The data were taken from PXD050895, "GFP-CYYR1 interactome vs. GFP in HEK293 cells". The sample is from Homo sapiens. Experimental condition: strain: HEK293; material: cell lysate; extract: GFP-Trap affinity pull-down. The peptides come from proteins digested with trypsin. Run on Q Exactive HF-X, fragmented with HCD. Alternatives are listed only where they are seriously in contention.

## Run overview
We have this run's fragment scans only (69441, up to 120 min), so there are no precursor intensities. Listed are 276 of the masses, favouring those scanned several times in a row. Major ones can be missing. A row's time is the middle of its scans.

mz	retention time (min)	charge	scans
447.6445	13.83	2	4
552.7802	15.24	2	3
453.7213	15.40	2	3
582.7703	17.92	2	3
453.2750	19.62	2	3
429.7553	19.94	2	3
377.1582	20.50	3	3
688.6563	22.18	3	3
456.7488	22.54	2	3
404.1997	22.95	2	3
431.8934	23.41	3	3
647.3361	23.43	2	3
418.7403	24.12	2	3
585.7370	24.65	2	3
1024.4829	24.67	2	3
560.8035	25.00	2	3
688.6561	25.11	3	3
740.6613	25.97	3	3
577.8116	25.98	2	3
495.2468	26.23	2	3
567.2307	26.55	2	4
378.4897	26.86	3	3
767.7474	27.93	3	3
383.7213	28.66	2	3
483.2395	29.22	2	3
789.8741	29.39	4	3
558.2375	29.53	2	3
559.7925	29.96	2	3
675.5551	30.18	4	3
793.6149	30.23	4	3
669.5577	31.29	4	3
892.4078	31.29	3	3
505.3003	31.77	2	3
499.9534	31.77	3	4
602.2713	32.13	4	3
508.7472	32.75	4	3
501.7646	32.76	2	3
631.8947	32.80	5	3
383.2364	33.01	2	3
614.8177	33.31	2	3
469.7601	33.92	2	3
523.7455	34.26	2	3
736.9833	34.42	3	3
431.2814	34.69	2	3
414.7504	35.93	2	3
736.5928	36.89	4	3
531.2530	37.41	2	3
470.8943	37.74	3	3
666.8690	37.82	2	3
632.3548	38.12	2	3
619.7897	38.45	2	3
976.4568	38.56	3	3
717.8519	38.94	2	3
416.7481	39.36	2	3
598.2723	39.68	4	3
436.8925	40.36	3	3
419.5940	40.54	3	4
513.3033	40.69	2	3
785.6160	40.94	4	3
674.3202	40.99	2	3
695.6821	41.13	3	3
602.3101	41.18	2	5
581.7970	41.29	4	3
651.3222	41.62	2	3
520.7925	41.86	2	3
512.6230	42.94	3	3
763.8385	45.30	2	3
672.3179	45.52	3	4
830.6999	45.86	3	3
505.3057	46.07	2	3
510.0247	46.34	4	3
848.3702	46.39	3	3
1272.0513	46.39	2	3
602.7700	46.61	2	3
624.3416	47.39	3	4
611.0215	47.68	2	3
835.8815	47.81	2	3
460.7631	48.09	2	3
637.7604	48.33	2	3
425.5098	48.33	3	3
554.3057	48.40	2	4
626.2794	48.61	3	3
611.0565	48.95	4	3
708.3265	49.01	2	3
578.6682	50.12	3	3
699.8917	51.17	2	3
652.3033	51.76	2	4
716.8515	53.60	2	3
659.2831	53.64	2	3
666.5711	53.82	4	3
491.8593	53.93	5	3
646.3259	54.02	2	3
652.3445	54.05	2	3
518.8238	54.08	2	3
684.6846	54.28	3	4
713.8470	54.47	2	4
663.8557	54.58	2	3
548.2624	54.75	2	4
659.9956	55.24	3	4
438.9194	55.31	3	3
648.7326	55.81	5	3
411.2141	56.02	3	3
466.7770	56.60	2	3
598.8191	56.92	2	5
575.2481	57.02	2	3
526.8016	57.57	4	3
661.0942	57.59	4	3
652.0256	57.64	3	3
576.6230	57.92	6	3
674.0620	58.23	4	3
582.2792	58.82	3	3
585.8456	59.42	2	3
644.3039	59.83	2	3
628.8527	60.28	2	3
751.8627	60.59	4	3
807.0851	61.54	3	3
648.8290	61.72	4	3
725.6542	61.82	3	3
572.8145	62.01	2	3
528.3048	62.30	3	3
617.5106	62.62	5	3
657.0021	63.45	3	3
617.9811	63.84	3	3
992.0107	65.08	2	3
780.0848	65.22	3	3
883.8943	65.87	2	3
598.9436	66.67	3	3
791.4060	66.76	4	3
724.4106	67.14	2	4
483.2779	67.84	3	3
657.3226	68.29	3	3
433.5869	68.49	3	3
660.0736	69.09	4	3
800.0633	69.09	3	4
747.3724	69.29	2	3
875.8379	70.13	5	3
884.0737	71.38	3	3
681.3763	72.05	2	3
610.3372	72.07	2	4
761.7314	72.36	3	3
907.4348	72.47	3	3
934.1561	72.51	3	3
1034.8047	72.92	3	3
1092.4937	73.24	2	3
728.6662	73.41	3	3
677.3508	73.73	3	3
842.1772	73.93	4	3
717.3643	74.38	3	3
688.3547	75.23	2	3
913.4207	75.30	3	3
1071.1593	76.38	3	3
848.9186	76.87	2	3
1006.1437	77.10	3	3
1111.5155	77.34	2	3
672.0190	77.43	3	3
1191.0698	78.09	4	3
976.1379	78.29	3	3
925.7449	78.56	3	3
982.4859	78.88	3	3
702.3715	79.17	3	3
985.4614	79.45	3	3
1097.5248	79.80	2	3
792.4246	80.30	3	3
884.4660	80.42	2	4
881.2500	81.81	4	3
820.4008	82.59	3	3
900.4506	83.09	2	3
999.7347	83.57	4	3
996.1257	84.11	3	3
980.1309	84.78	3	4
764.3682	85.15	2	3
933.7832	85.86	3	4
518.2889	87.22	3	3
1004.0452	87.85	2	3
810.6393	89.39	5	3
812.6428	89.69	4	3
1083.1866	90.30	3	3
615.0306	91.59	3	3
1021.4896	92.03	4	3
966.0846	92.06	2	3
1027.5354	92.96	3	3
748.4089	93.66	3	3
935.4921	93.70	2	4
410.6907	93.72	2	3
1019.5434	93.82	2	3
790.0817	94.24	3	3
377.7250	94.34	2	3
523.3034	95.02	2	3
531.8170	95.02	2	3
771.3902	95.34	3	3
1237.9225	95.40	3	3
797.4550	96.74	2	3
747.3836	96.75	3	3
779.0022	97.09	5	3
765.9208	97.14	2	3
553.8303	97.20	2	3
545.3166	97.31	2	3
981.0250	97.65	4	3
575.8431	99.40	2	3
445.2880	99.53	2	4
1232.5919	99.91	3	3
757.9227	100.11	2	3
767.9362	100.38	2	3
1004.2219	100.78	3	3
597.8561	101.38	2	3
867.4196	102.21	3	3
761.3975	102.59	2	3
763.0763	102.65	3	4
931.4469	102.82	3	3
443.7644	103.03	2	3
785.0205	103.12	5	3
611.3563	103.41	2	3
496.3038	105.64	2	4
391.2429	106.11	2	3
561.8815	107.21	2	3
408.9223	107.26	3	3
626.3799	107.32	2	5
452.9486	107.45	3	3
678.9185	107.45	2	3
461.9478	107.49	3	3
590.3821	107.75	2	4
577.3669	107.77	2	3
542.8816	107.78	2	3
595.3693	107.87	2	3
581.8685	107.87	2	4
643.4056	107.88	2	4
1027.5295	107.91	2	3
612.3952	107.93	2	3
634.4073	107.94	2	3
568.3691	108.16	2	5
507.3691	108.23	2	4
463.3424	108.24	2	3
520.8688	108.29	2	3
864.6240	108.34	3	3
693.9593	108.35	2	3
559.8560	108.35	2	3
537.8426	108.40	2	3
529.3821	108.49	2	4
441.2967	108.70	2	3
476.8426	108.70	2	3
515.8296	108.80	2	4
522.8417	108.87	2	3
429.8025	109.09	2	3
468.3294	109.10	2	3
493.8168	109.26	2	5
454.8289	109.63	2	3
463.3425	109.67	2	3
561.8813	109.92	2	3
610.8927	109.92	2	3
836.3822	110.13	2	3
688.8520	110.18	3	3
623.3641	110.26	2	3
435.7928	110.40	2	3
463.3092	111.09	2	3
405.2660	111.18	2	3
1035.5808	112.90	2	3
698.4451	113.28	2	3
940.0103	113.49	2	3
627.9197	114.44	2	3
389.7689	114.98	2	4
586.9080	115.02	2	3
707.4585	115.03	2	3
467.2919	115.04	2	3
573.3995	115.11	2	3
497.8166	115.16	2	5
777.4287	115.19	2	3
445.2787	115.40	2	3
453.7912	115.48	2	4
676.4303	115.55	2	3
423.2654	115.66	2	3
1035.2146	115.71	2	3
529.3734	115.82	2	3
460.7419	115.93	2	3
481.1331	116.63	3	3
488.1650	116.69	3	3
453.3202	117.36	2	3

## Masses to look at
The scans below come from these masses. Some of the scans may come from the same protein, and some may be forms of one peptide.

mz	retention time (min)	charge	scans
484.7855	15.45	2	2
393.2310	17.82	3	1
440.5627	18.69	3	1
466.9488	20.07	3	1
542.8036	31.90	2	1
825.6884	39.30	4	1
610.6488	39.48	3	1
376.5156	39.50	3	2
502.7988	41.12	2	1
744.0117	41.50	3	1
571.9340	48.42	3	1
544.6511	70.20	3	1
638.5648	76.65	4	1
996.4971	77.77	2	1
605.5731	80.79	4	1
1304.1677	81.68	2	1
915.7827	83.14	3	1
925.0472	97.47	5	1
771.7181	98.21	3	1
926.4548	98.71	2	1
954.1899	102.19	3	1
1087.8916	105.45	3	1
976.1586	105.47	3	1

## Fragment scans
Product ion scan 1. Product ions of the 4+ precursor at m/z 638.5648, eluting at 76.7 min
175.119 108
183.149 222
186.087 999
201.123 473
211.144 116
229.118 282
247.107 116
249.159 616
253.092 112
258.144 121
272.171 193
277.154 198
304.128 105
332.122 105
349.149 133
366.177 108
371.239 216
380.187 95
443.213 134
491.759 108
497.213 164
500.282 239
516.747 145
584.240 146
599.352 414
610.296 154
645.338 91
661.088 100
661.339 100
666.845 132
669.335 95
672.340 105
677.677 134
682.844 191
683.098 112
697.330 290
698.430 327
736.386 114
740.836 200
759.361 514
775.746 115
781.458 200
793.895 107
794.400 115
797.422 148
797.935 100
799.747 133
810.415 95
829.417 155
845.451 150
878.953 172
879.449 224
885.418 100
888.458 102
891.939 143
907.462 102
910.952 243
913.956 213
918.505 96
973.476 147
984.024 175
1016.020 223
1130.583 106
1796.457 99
Best hit: HSREFLDFFWDIAKPEQETR
Probability correct: 0.90
From: Myb-binding protein 1A (MYBBP1A, Q9BQG0)
Fragment matches: 175.119 y1+, 759.361 y6+, 380.187 y6++, 885.418 b7+, 443.213 b7++, 516.747 b8++, 740.836 b11++

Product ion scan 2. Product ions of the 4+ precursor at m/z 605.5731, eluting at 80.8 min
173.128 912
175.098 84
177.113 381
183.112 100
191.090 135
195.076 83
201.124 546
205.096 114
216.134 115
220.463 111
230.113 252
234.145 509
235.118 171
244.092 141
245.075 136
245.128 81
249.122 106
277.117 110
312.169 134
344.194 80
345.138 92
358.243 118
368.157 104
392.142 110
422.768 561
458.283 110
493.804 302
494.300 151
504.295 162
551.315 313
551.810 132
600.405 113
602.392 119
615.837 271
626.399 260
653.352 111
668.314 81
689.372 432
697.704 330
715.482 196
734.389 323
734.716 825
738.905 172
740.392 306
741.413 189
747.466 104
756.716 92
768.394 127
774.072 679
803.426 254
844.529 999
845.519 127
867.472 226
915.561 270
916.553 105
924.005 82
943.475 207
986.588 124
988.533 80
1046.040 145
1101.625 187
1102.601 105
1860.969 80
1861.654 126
Best hit: VTQDELKEVFEDAAEIRLVSK
Probability correct: 0.99
From: Nucleolin (NCL, P19338)
Fragment matches: 234.145 y2+, 602.392 y5+, 715.482 y6+, 358.243 y6++, 844.529 y7+, 422.768 y7++, 915.561 y8+, 458.283 y8++, 986.588 y9+, 493.804 y9++, 1101.625 y10+, 551.315 y10++, 615.837 y11++, 689.372 y12++, 738.905 y13++, 803.426 y14++, 867.472 y15++, 924.005 y16++, 988.533 y17++, 1046.040 y18++, 697.704 y18+++, 740.392 y19+++, 774.072 y20+++, 201.124 b2+, 943.475 b8+, 216.134 y2-H2O+, 183.112 b2-H2O+, 173.128 a2+, 230.113 internal-TQ, 244.092 internal-QD, 245.075 internal-DE, 249.122 internal-FE-CO, 277.117 internal-FE, 345.138 internal-TQD, 392.142 internal-FED

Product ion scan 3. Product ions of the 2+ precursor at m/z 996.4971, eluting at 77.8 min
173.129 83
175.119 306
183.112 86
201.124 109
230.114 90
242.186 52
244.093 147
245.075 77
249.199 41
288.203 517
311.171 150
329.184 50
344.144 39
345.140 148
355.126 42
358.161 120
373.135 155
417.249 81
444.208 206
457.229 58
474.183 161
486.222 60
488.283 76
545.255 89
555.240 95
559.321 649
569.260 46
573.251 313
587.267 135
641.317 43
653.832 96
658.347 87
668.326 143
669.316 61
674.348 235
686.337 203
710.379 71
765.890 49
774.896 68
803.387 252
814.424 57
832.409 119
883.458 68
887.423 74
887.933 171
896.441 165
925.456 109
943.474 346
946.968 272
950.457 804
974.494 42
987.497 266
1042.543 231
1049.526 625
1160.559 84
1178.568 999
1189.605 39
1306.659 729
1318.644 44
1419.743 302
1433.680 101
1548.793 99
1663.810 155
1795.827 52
Against scan 2, the neutral mass is about 427.28 Da lighter. Recurring here: that scan's b2+ and b8+. Moved by the same mass, divided by the ion's charge: that scan's y6+ to 288.203 (y2+ here), y7+ to 417.249 (y3+ here), y8+ to 488.283 (y4+ here), y10+ to 674.348 (y6+ here), y15++ to 653.832 (y11++ here).
Best hit: VTQDELKEVFEDAAEIR
Probability correct: 0.99
From: Nucleolin (NCL, P19338)
Fragment matches: 175.119 y1+, 288.203 y2+, 417.249 y3+, 488.283 y4+, 559.321 y5+, 674.348 y6+, 803.387 y7+, 950.457 y8+, 1049.526 y9+, 1178.568 y10+, 1306.659 y11+, 653.832 y11++, 1419.743 y12+, 710.379 y12++, 1548.793 y13+, 774.896 y13++, 1663.810 y14+, 832.409 y14++, 896.441 y15++, 946.968 y16++, 201.124 b2+, 329.184 b3+, 444.208 b4+, 573.251 b5+, 686.337 b6+, 814.424 b7+, 943.474 b8+, 1042.543 b9+, 1189.605 b10+, 1318.644 b11+, 1433.680 b12+, 1160.559 y10-H2O+, 765.890 y13-H2O++, 887.423 y15-H2O++, 887.933 y15-NH3++, 183.112 b2-H2O+, 311.171 b3-H2O+, 555.240 b5-H2O+, 668.326 b6-H2O+, 669.316 b6-NH3+, 925.456 b8-H2O+, 173.129 a2+, 545.255 a5+, 987.497 p-H2O++, 230.114 internal-TQ, 242.186 internal-LK, 244.093 internal-QD, 245.075 internal-DE, 345.140 internal-TQD, 355.126 internal-QDE-H2O, 358.161 internal-DEL, 373.135 internal-QDE, 474.183 internal-TQDE, 486.222 internal-QDEL

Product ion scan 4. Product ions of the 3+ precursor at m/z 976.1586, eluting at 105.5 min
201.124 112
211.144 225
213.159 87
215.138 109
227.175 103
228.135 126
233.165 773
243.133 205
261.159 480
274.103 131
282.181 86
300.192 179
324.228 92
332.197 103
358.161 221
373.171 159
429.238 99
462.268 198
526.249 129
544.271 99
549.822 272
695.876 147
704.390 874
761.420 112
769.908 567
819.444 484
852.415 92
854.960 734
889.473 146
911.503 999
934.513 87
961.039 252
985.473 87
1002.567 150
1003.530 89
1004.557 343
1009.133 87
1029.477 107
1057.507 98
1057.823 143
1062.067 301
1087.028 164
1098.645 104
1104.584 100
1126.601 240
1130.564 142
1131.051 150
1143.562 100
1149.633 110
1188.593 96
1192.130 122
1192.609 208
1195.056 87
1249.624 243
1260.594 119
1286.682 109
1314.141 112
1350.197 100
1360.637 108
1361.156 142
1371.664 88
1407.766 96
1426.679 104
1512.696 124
Best hit: SVLEDMEDSVLAVMPPDIAAEAQALRR
Probability correct: 0.99
From: E3 ubiquitin-protein ligase HUWE1 (HUWE1, Q7Z6Z7)
Fragment matches: 1098.645 y10+, 549.822 y10++, 1407.766 y13+, 704.390 y13++, 769.908 y14++, 819.444 y15++, 854.960 y16++, 911.503 y17++, 961.039 y18++, 1004.557 y19++, 1062.067 y20++, 1126.601 y21++, 1249.624 y23++, 1314.141 y24++, 300.192 b3+, 429.238 b4+, 544.271 b5+, 695.876 y13-NH3++, 282.181 b3-H2O+, 526.249 b5-H2O+, 213.159 internal-VL, 215.138 internal-LE-CO, 243.133 internal-LE, 358.161 internal-LED

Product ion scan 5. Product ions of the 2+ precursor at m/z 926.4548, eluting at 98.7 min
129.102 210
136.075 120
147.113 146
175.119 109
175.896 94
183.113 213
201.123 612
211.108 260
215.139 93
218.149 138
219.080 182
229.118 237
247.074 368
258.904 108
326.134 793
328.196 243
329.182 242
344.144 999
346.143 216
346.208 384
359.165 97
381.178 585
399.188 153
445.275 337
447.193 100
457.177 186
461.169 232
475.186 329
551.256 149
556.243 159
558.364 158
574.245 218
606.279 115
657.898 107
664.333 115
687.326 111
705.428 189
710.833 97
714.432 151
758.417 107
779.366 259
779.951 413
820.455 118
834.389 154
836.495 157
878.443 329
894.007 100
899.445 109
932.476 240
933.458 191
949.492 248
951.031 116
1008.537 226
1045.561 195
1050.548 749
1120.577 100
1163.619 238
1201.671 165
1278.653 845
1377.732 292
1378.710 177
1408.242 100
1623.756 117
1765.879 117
Best hit: EVDMVDITEDFLVQAK
Probability correct: 0.99
From: N-terminal Xaa-Pro-Lys N-methyltransferase 1 (NTMT1, Q9BV86)
Fragment matches: 147.113 y1+, 218.149 y2+, 346.208 y3+, 445.275 y4+, 558.364 y5+, 705.428 y6+, 820.455 y7+, 949.492 y8+, 1050.548 y9+, 1163.619 y10+, 1278.653 y11+, 1377.732 y12+, 229.118 b2+, 344.144 b3+, 475.186 b4+, 574.245 b5+, 129.102 y1-H2O+, 328.196 y3-H2O+, 329.182 y3-NH3+, 932.476 y8-NH3+, 211.108 b2-H2O+, 326.134 b3-H2O+, 457.177 b4-H2O+, 556.243 b5-H2O+, 201.123 a2+, 447.193 a4+, 215.139 internal-IT, 219.080 internal-DM-CO, 247.074 internal-DM, 346.143 internal-VDM, 461.169 internal-DMVD

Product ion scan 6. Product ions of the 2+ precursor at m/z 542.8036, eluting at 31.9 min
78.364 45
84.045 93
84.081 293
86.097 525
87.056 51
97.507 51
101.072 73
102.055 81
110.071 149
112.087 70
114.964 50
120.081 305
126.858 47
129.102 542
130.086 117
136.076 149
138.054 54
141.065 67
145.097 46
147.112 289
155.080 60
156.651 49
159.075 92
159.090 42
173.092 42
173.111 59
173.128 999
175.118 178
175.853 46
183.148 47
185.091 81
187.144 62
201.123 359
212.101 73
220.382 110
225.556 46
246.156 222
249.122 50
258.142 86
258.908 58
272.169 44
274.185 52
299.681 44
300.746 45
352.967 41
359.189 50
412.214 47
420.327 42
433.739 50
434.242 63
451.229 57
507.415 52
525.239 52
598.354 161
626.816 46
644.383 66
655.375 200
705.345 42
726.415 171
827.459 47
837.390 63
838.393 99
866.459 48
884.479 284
Best hit: SLGTAGPPSAVK
Probability correct: 0.99
From: G protein-regulated inducer of neurite outgrowth 1 (GPRIN1, Q7Z2K8)
Fragment matches: 147.112 y1+, 598.354 y6+, 299.681 y6++, 655.375 y7+, 726.415 y8+, 827.459 y9+, 884.479 y10+, 201.123 b2+, 258.142 b3+, 359.189 b4+, 129.102 y1-H2O+, 130.086 y1-NH3+, 433.739 y10-H2O++, 412.214 b5-H2O+, 173.128 a2+, 141.065 internal-GT-H2O, 145.097 internal-TA-CO, 155.080 internal-GP, 159.075 internal-GT, 173.092 internal-TA, 185.091 internal-PS, 84.081 imm. K-NH3, 86.097 imm. L/I

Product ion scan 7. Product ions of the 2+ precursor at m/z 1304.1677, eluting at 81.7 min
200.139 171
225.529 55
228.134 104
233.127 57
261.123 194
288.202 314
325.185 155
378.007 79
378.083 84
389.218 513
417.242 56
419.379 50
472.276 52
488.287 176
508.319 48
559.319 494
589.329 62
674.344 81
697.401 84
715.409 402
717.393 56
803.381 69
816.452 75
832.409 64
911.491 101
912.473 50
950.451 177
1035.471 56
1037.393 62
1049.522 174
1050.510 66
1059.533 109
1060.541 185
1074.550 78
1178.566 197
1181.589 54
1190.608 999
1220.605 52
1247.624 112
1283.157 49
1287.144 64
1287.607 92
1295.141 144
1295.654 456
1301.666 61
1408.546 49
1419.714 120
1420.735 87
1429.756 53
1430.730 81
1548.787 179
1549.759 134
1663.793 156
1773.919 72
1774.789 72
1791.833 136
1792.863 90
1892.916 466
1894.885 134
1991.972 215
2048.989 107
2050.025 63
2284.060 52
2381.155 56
Relative to scan 3, the neutral mass is about 615.34 Da heavier. Recurring here: scan 3's y7+, y8+, y9+, y10+, y12+, y13+, y14+ and y14++. Shifted by that mass: that scan's b2+ to 816.452 (b7+ here), b4+ to 1059.533 (b9+ here), b6+ to 1301.666 (b11+ here), b7+ to 1429.756 (b12+ here), b12+ to 2048.989 (b17+ here).
Best hit: NLPYKVTQDELKEVFEDAAEIR
Probability correct: 0.99
From: Nucleolin (NCL, P19338)
Fragment matches: 288.202 y2+, 417.242 y3+, 488.287 y4+, 559.319 y5+, 674.344 y6+, 803.381 y7+, 950.451 y8+, 1049.522 y9+, 1178.566 y10+, 1419.714 y12+, 1548.787 y13+, 1663.793 y14+, 832.409 y14++, 1791.833 y15+, 1892.916 y16+, 1991.972 y17+, 1190.608 y20++, 228.134 b2+, 325.185 b3+, 715.409 b6+, 816.452 b7+, 1059.533 b9+, 1301.666 b11+, 1429.756 b12+, 2048.989 b17+, 1060.541 b18++, 1181.589 y20-H2O++, 697.401 b6-H2O+, 200.139 a2+, 1295.141 p-H2O++, 1295.654 p-NH3++, 233.127 internal-PY-CO, 261.123 internal-PY, 389.218 internal-PYK, 589.329 internal-PYKVT, 717.393 internal-PYKVTQ

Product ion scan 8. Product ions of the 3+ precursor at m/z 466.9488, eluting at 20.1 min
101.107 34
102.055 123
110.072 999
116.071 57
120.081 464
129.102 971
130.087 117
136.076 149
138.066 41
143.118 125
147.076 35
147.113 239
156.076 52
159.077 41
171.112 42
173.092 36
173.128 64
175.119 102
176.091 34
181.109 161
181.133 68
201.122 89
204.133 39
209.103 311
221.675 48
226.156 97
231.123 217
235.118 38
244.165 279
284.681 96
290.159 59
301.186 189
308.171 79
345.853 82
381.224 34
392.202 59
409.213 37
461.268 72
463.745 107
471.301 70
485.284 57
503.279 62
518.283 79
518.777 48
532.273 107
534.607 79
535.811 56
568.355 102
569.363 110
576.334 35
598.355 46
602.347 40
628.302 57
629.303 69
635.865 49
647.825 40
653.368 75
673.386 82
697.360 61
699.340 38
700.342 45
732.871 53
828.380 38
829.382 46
Best hit: KTVTPAKAVTTPGK
Probability correct: 0.99
From: Nucleolin (NCL, P19338)
Fragment matches: 147.113 y1+, 204.133 y2+, 301.186 y3+, 503.279 y5+, 602.347 y6+, 673.386 y7+, 485.284 y10++, 535.811 y11++, 635.865 y13++, 598.355 b6+, 129.102 y1-H2O+, 130.087 y1-NH3+, 576.334 y12-H2O++, 101.107 a1+, 461.268 p-NH3+++
Likely co-fragmented peptide: RNEIDAEPPAKR/3 at m/z 465.92, with 175.119 y1+, 471.301 y4+, 568.355 y5+, 628.302 b5+, 699.340 b6+, 828.380 b7+

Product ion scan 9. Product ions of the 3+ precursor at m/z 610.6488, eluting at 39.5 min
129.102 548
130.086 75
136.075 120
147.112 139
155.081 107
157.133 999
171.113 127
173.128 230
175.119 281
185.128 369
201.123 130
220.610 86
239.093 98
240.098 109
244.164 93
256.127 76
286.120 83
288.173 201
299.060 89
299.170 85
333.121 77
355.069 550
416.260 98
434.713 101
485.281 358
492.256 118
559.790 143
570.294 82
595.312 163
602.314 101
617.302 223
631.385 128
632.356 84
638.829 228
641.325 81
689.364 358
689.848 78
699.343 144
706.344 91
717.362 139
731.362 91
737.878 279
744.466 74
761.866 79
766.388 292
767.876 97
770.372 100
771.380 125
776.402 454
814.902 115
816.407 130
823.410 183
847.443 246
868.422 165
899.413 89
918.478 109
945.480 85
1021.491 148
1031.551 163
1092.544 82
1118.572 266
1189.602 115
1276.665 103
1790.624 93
Best hit: AINGPTSASGDDISKLQR
Probability correct: 0.99
From: RNA-binding protein FXR1 (FXR1, P51114)
Fragment matches: 175.119 y1+, 416.260 y3+, 631.385 y5+, 744.466 y6+, 1031.551 y9+, 1118.572 y10+, 559.790 y10++, 1189.602 y11+, 595.312 y11++, 1276.665 y12+, 638.829 y12++, 689.364 y13++, 737.878 y14++, 766.388 y15++, 823.410 y16++, 185.128 b2+, 299.170 b3+, 641.325 b7+, 814.902 y16-NH3++, 699.343 b15-NH3++, 157.133 a2+, 155.081 internal-GP, 173.128 internal-IS-CO, 201.123 internal-IS, 256.127 internal-GPT

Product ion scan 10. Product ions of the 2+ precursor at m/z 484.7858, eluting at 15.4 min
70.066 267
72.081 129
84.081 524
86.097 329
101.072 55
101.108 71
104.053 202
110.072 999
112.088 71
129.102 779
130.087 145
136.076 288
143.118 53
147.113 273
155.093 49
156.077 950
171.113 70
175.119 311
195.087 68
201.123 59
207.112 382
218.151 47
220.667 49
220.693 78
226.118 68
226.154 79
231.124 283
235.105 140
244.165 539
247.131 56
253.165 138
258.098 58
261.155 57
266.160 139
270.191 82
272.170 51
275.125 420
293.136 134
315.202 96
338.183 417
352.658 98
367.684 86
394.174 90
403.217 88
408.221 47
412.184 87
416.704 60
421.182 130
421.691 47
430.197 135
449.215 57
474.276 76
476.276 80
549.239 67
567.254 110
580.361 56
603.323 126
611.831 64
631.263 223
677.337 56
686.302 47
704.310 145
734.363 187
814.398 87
Best hit: LRPVNQNK
Probability correct: 0.90
From: RNA-binding protein FXR1 (FXR1, P51114)
Fragment matches: 147.113 y1+, 261.155 y2+, 270.191 b2+, 580.361 b5+, 129.102 y1-H2O+, 130.087 y1-NH3+, 253.165 b2-NH3+, 403.217 b7-NH3++, 476.276 p-NH3++, 70.066 imm. P, 72.081 imm. V, 84.081 imm. K-NH3, 86.097 imm. L/I, 101.072 imm. Q, 101.108 imm. K, 112.088 imm. R-NH3

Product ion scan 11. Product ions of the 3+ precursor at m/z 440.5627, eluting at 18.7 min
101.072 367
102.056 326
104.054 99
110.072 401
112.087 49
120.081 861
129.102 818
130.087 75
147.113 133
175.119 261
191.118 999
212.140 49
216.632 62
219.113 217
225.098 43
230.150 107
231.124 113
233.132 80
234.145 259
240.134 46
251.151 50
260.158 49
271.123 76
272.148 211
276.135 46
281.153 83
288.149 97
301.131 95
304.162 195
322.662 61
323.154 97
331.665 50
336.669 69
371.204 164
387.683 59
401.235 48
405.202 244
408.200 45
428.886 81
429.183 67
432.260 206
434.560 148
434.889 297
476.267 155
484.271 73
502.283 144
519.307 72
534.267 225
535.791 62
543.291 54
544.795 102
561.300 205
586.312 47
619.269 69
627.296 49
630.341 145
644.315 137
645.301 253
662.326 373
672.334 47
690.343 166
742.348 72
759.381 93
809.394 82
Best hit: MRLTQEEKER
Probability correct: 0.99
From: Retrotransposon-derived protein PEG10 (PEG10, Q86TG7)
Fragment matches: 175.119 y1+, 304.162 y2+, 432.260 y3+, 216.632 y3++, 561.300 y4+, 281.153 y4++, 690.343 y5+, 288.149 b2+, 401.235 b3+, 502.283 b4+, 630.341 b5+, 759.381 b6+, 543.291 y4-H2O+, 272.148 y4-H2O++, 672.334 y5-H2O+, 336.669 y5-H2O++, 586.312 y9-NH3++, 271.123 b2-NH3+, 484.271 b4-H2O+, 742.348 b6-NH3+, 260.158 a2+, 434.560 p-H2O+++, 434.889 p-NH3+++, 101.072 imm. Q, 102.056 imm. E, 104.054 imm. M, 112.087 imm. R-NH3
Likely co-fragmented peptide: AFQYHSK/2 at m/z 440.72, with 147.113 y1+, 219.113 b2+, 234.145 y2+, 371.204 y3+, 534.267 y4+, 662.326 y5+, 809.394 y6+

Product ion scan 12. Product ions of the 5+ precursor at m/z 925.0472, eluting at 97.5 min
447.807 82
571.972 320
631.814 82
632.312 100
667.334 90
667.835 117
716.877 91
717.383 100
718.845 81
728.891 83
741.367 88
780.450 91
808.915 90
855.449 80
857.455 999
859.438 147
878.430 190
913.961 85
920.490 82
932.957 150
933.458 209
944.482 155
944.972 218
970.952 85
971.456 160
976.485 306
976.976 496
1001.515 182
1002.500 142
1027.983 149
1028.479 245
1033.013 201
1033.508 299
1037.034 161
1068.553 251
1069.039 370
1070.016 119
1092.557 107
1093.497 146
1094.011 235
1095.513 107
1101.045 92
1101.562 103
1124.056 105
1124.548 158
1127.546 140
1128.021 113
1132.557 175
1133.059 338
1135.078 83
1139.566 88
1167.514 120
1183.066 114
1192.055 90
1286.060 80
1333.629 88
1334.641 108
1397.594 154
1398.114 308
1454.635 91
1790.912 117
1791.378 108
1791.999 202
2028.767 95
Best hit: FERFDREDDLIIEFDN[Deamidated]MFSSATDIPPSPGNIPTTHPLMVR
Probability correct: 0.30
Other contenders: FERFDREDDLIIEFDNMFSSATDIPPSPGN[Deamidated]IPTTHPLMVR (confidence 0.05)
Positional isomers that this scan does not fully resolve.
From: E3 ubiquitin-protein ligase HUWE1 (HUWE1, Q7Z6Z7), if the peptide is right
Fragment matches (best match): 716.877 y13++, 808.915 y15++, 857.455 y16++, 571.972 y16+++, 718.845 b11++, 970.952 b15++, 1028.479 b16++, 1167.514 b18++, 1398.114 b23++, 1454.635 b24++, 1092.557 y21-NH3++, 717.383 y13++ M+1, 971.456 b15++ M+1

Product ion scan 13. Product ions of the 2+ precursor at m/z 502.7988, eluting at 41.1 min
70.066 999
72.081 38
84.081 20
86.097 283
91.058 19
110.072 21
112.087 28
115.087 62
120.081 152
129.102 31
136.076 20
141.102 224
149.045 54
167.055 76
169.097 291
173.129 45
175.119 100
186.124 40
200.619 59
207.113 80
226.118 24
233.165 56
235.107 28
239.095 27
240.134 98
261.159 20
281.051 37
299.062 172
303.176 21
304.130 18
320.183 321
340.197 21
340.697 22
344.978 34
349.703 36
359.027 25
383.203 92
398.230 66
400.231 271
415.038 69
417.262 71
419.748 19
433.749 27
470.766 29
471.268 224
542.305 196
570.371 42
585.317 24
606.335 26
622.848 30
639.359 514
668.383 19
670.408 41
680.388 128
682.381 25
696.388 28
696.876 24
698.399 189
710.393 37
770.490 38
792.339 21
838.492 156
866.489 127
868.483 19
Best hit: SFSLGPLRK
Probability correct: 0.85
From: Interferon-induced protein with tetratricopeptide repeats 5 (IFIT5, Q13325)
Fragment matches: 570.371 y5+, 770.490 y7+, 235.107 b2+, 129.102 y1-H2O+, 304.130 b3-H2O+, 207.113 a2+, 70.066 imm. P, 84.081 imm. K-NH3, 86.097 imm. L/I, 112.087 imm. R-NH3, 120.081 imm. F
Likely co-fragmented peptide: LFRPPSPAPAAPGAR/3 at m/z 502.28, with 175.119 y1+, 261.159 b2+, 303.176 y3+, 400.231 y4+, 417.262 b3+, 471.268 y5+, 542.305 y6+, 639.359 y7+, 698.399 b6+, 710.393 y8+, 866.489 b8+

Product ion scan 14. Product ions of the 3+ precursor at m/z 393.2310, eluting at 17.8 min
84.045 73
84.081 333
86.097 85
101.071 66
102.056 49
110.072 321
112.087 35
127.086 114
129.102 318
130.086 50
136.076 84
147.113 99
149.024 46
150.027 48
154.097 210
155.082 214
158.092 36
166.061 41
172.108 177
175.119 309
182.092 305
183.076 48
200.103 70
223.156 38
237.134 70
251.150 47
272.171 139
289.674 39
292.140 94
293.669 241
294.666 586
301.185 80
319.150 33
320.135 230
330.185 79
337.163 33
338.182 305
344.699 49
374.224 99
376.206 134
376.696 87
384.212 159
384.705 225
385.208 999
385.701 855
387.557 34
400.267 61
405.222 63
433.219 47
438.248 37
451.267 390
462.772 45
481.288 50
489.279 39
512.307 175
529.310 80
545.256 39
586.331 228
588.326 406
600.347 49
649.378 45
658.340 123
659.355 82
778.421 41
Best hit: GPVRAPAEKPR
Probability correct: 0.99
From: GTP cyclohydrolase 1 (GCH1, P30793)
Fragment matches: 175.119 y1+, 272.171 y2+, 400.267 y3+, 529.310 y4+, 600.347 y5+, 462.772 y8++, 512.307 y9++, 374.224 y10+++, 155.082 b2+, 481.288 b5+, 289.674 b6++, 649.378 b7+, 778.421 b8+, 158.092 y1-NH3+, 376.206 y7-NH3++, 127.086 a2+, 387.557 p-NH3+++, 84.045 imm. E-H2O, 84.081 imm. K-NH3, 102.056 imm. E, 112.087 imm. R-NH3

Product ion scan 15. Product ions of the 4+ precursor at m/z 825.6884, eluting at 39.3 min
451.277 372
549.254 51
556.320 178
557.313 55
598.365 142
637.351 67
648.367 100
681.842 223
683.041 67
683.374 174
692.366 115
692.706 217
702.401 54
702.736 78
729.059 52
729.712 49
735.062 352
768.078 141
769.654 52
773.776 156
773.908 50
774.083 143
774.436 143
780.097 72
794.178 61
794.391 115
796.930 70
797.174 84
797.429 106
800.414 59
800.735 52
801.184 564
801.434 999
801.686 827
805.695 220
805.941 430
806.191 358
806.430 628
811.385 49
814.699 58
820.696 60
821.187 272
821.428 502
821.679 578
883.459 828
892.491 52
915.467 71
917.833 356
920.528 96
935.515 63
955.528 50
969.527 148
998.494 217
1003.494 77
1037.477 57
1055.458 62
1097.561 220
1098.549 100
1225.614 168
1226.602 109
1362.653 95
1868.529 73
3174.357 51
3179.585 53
Best hit: KPRS[Phospho]PPRALVLPHIASHHQVDPTEPVGGAR
Probability correct: 0.75
From: Retrotransposon-derived protein PEG10 (PEG10, Q86TG7), if the peptide is right
Fragment matches: 556.320 y6+, 883.459 y9+, 998.494 y10+, 1097.561 y11+, 1225.614 y12+, 1362.653 y13+, 681.842 y13++, 917.833 y26+++, 549.254 b4+, 648.367 b11++, 969.527 b17++, 692.366 b18+++, 735.062 b19+++, 768.078 b20+++, 806.430 b21+++, 915.467 b24+++, 451.277 b4-H3PO4+, 892.491 b16-NH3++, 920.528 b17-H3PO4++, 801.184 p-H3PO4++++, 821.187 p-H2O++++, 821.428 p-NH3++++, 692.706 b18+++ M+1, 801.434 p-H3PO4++++ M+1, 801.686 p-H3PO4++++ M+2, 821.679 p-NH3++++ M+1

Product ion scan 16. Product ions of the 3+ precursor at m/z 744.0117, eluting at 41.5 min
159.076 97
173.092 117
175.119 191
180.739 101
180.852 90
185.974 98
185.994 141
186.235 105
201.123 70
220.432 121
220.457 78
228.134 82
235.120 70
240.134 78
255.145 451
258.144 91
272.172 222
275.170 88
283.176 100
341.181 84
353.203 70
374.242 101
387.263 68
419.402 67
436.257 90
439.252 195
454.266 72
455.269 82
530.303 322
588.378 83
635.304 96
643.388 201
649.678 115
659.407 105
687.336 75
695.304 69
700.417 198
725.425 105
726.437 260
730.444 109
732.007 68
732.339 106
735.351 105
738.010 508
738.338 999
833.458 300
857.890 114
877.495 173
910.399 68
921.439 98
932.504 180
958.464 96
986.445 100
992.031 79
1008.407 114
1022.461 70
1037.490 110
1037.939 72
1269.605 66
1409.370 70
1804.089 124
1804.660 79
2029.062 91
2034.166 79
Best hit: QMEKDETVSDCSPHIANIGR
Probability correct: 0.90
From: F-actin-capping protein subunit beta (CAPZB, P47756)
Fragment matches: 175.119 y1+, 530.303 y5+, 643.388 y6+, 877.495 y8+, 439.252 y8++, 1269.605 y12+, 635.304 y12++, 735.351 y14++, 921.439 y17++, 738.010 p-H2O+++, 738.338 p-NH3+++

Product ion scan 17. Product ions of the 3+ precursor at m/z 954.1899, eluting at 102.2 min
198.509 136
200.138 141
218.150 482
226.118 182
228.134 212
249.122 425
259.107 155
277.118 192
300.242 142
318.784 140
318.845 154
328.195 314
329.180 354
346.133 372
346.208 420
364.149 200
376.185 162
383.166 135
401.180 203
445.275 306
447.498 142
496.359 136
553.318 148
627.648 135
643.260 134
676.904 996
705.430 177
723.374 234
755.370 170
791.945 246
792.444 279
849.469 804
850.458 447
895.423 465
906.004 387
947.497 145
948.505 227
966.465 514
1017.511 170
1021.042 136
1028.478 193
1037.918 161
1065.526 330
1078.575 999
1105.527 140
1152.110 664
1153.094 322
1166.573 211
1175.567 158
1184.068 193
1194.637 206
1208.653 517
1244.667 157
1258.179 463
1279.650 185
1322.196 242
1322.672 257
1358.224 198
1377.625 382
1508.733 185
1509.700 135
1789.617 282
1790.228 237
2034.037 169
Relative to scan 5, this peptide measures about 1008.65 Da heavier. The peaks in common include that scan's y2+, y3+, y4+ and y6+.
Best hit: RLLLPLFREVDMVDITEDFLVQAK
Probability correct: 0.90
From: N-terminal Xaa-Pro-Lys N-methyltransferase 1 (NTMT1, Q9BV86)
Fragment matches: 218.150 y2+, 346.208 y3+, 445.275 y4+, 705.430 y6+, 496.359 b4+, 676.904 b11++, 791.945 b13++, 849.469 b14++, 906.004 b15++, 1021.042 b17++, 1078.575 b18++, 1152.110 b19++, 1208.653 b20++, 1258.179 b21++, 1322.196 b22++, 200.138 y2-H2O+, 328.195 y3-H2O+, 329.180 y3-NH3+, 948.505 p-NH3+++, 228.134 internal-VQ, 376.185 internal-DFL, 792.444 b13++ M+1

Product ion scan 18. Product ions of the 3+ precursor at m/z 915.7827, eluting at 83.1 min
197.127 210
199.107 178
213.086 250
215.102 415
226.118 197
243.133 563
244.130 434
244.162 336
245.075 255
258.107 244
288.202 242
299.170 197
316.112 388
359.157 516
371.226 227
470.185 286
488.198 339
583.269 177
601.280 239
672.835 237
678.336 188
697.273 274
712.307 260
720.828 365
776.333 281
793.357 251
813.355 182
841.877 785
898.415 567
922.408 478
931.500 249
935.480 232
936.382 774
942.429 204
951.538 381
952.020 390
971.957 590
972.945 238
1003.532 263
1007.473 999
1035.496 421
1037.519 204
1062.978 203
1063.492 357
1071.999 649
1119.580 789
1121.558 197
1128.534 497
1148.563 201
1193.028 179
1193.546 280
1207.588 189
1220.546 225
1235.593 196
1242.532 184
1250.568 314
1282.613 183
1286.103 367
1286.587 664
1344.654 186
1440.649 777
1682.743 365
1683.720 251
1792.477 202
Best hit: KEIEKFLDPDMYSLLEDSTSDLR picked at isotope +1
Probability correct: 0.90
From: GPN-loop GTPase 3 (GPN3, Q9UHW5)
Fragment matches: 288.202 y2+, 678.336 y6+, 793.357 y7+, 922.408 y8+, 1035.496 y9+, 1148.563 y10+, 1235.593 y11+, 371.226 b3+, 1003.532 b8+, 776.333 y7-NH3+, 1220.546 b21-NH3++

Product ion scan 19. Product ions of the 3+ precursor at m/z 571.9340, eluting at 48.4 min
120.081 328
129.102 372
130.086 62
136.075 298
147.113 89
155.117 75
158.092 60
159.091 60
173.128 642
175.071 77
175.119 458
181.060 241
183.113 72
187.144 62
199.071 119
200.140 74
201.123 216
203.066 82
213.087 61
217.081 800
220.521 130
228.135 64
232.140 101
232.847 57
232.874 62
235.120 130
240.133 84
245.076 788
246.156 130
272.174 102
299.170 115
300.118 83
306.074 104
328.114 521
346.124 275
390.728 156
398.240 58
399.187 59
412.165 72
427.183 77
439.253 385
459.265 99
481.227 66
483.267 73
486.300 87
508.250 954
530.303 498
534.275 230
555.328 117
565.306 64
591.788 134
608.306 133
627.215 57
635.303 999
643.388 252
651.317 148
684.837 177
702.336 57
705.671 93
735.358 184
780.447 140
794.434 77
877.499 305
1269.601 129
Compared with scan 16, the neutral mass is about 516.23 Da lighter. Shared peaks include scan 16's y1+, y5+, y6+, y8+, y8++, y12+, y12++ and y14++.
Best hit: DETVSDCSPHIANIGR
Probability correct: 0.99
From: F-actin-capping protein subunit beta (CAPZB, P47756)
Fragment matches: 175.119 y1+, 232.140 y2+, 459.265 y4+, 530.303 y5+, 643.388 y6+, 780.447 y7+, 390.728 y7++, 877.499 y8+, 439.253 y8++, 534.275 y10++, 591.788 y11++, 1269.601 y12+, 635.303 y12++, 684.837 y13++, 735.358 y14++, 245.076 b2+, 346.124 b3+, 158.092 y1-NH3+, 328.114 b3-H2O+, 427.183 b4-H2O+, 217.081 a2+, 173.128 internal-TV-CO, 175.071 internal-SD-CO, 183.113 internal-TV-H2O, 200.140 internal-NI-CO, 201.123 internal-TV, 203.066 internal-SD, 228.135 internal-NI, 235.120 internal-PH, 299.170 internal-IAN, 306.074 internal-SDC

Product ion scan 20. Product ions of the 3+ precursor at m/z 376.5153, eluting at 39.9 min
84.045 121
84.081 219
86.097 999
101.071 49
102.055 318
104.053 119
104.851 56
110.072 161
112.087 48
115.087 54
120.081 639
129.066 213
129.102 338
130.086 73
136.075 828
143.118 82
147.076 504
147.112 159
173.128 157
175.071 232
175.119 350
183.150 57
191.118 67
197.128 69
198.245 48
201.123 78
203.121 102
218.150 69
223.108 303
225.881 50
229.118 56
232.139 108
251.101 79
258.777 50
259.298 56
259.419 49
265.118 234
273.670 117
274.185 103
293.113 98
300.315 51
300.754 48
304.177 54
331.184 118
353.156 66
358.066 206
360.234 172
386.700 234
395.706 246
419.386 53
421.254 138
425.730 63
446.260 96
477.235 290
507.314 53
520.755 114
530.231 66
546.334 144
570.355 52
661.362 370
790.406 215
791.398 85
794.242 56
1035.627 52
Best hit: none found

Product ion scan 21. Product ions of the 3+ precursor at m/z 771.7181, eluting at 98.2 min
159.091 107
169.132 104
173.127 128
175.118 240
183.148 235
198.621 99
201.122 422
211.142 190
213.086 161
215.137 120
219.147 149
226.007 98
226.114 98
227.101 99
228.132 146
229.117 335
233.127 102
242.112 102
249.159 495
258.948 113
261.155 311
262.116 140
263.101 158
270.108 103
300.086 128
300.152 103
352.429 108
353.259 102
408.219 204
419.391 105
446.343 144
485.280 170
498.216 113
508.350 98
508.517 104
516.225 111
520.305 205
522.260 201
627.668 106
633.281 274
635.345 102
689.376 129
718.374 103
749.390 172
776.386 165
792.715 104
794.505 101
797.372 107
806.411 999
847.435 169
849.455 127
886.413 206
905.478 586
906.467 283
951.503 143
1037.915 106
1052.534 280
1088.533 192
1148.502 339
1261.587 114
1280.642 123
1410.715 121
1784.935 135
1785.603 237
Best hit: VEGTEPTTAFN[Deamidated]LFVGNLNFNK
Probability correct: 0.98
From: Nucleolin (NCL, P19338)
Fragment matches: 261.155 y2+, 408.219 y3+, 522.260 y4+, 635.345 y5+, 749.390 y6+, 806.411 y7+, 905.478 y8+, 1052.534 y9+, 1280.642 y11+, 229.117 b2+, 516.225 b5+, 886.413 b9+, 1148.502 b11+, 1261.587 b12+, 498.216 b5-H2O+, 797.372 b8-H2O+, 201.122 a2+, 227.101 internal-EP, 228.132 internal-NL, 262.116 internal-NF, 263.101 internal-FN[Deamidated], 300.152 internal-PTT, 633.281 internal-PTTAFN[Deamidated]

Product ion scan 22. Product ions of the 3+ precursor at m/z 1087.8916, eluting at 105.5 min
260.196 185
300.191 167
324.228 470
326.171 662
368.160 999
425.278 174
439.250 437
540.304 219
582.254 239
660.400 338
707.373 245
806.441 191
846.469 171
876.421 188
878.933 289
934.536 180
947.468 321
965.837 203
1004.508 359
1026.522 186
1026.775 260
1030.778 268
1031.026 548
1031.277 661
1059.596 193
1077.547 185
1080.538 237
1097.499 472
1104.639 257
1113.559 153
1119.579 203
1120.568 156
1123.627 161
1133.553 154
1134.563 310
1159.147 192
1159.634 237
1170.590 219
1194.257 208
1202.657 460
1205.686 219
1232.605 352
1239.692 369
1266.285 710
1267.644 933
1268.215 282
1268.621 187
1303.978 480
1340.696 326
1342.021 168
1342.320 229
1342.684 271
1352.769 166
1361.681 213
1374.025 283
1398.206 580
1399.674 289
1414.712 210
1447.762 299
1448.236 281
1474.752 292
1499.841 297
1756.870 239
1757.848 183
Best hit: FGYVDFESAEDLEKALELTGLKVFGNEIK
Probability correct: 0.90
From: Nucleolin (NCL, P19338)
Fragment matches: 260.196 y2+, 707.373 y6+, 806.441 y7+, 934.536 y8+, 1104.639 y10+, 1205.686 y11+, 1123.627 y20++, 1159.147 y21++, 1202.657 y22++, 1340.696 y24++, 1398.206 y25++, 1447.762 y26++, 368.160 b3+, 582.254 b5+, 1342.684 b24-H2O++

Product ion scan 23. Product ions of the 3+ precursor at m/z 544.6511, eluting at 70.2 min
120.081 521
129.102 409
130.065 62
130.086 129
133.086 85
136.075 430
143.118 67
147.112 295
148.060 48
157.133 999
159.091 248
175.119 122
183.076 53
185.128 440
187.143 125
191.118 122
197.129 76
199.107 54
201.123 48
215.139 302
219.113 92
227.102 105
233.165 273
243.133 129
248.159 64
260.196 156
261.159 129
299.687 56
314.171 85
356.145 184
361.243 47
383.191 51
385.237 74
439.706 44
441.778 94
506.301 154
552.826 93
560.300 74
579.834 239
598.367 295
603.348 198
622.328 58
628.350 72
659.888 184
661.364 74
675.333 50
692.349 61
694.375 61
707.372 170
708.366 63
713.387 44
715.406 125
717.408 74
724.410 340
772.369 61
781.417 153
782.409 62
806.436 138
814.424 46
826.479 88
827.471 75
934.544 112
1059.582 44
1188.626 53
Relative to scan 22, the neutral mass is about 1629.72 Da lighter. The peaks in common include scan 22's y2+, y6+ and y7+.
Best hit: ALELTGLKVFGNEIK
Probability correct: 0.99
From: Nucleolin (NCL, P19338)
Fragment matches: 147.112 y1+, 260.196 y2+, 560.300 y5+, 707.372 y6+, 806.436 y7+, 552.826 y10++, 603.348 y11++, 659.888 y12++, 724.410 y13++, 185.128 b2+, 314.171 b3+, 129.102 y1-H2O+, 130.086 y1-NH3+, 715.406 y13-H2O++, 157.133 a2+, 187.143 internal-LT-CO, 197.129 internal-LT-H2O, 215.139 internal-LT, 243.133 internal-LE, 120.081 imm. F

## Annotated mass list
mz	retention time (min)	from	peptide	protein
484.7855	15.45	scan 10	LRPVNQNK	FXR1
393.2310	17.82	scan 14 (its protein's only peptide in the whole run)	GPVRAPAEKPR	GCH1 (rests on one peptide)
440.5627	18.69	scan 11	MRLTQEEKER	PEG10
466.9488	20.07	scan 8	KTVTPAKAVTTPGK	NCL
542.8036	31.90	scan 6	SLGTAGPPSAVK	GPRIN1
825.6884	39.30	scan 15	KPRS[Phospho]PPRALVLPHIASHHQVDPTEPVGGAR (uncertain)	PEG10, if the peptide is right
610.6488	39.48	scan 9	AINGPTSASGDDISKLQR	FXR1
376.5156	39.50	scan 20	unknown	-
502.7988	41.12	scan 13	SFSLGPLRK	IFIT5
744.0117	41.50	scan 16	QMEKDETVSDCSPHIANIGR	CAPZB
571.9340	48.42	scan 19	DETVSDCSPHIANIGR	CAPZB
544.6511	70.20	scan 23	ALELTGLKVFGNEIK	NCL
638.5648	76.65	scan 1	HSREFLDFFWDIAKPEQETR	MYBBP1A
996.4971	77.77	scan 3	VTQDELKEVFEDAAEIR	NCL
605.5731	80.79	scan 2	VTQDELKEVFEDAAEIRLVSK	NCL
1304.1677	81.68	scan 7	NLPYKVTQDELKEVFEDAAEIR	NCL
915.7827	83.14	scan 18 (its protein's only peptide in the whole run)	KEIEKFLDPDMYSLLEDSTSDLR picked at isotope +1	GPN3 (rests on one peptide)
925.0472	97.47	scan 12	FERFDREDDLIIEFDN[Deamidated]MFSSATDIPPSPGNIPTTHPLMVR (only a guess)	HUWE1, if the peptide is right
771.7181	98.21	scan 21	VEGTEPTTAFN[Deamidated]LFVGNLNFNK	NCL
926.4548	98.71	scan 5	EVDMVDITEDFLVQAK	NTMT1
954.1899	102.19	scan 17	RLLLPLFREVDMVDITEDFLVQAK	NTMT1
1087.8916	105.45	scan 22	FGYVDFESAEDLEKALELTGLKVFGNEIK	NCL
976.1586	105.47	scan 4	SVLEDMEDSVLAVMPPDIAAEAQALRR	HUWE1

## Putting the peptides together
- Scans 2, 3, 7, 8, 21, 22 and 23: 7 peptides of Nucleolin (NCL, P19338). These scans cover residues 96-109, 298-318, 349-377 and 399-424 of its 710 residues.
- Scans 5 and 17: 2 peptides of N-terminal Xaa-Pro-Lys N-methyltransferase 1 (NTMT1, Q9BV86). These scans cover residues 78-101 of its 223 residues.
- Scans 9 and 10: 2 peptides of RNA-binding protein FXR1 (FXR1, P51114). These scans cover residues 112-119 and 579-596 of its 621 residues.
- Scans 16 and 19: 2 peptides of F-actin-capping protein subunit beta (CAPZB, P47756). These scans cover residues 196-215 of its 272 residues.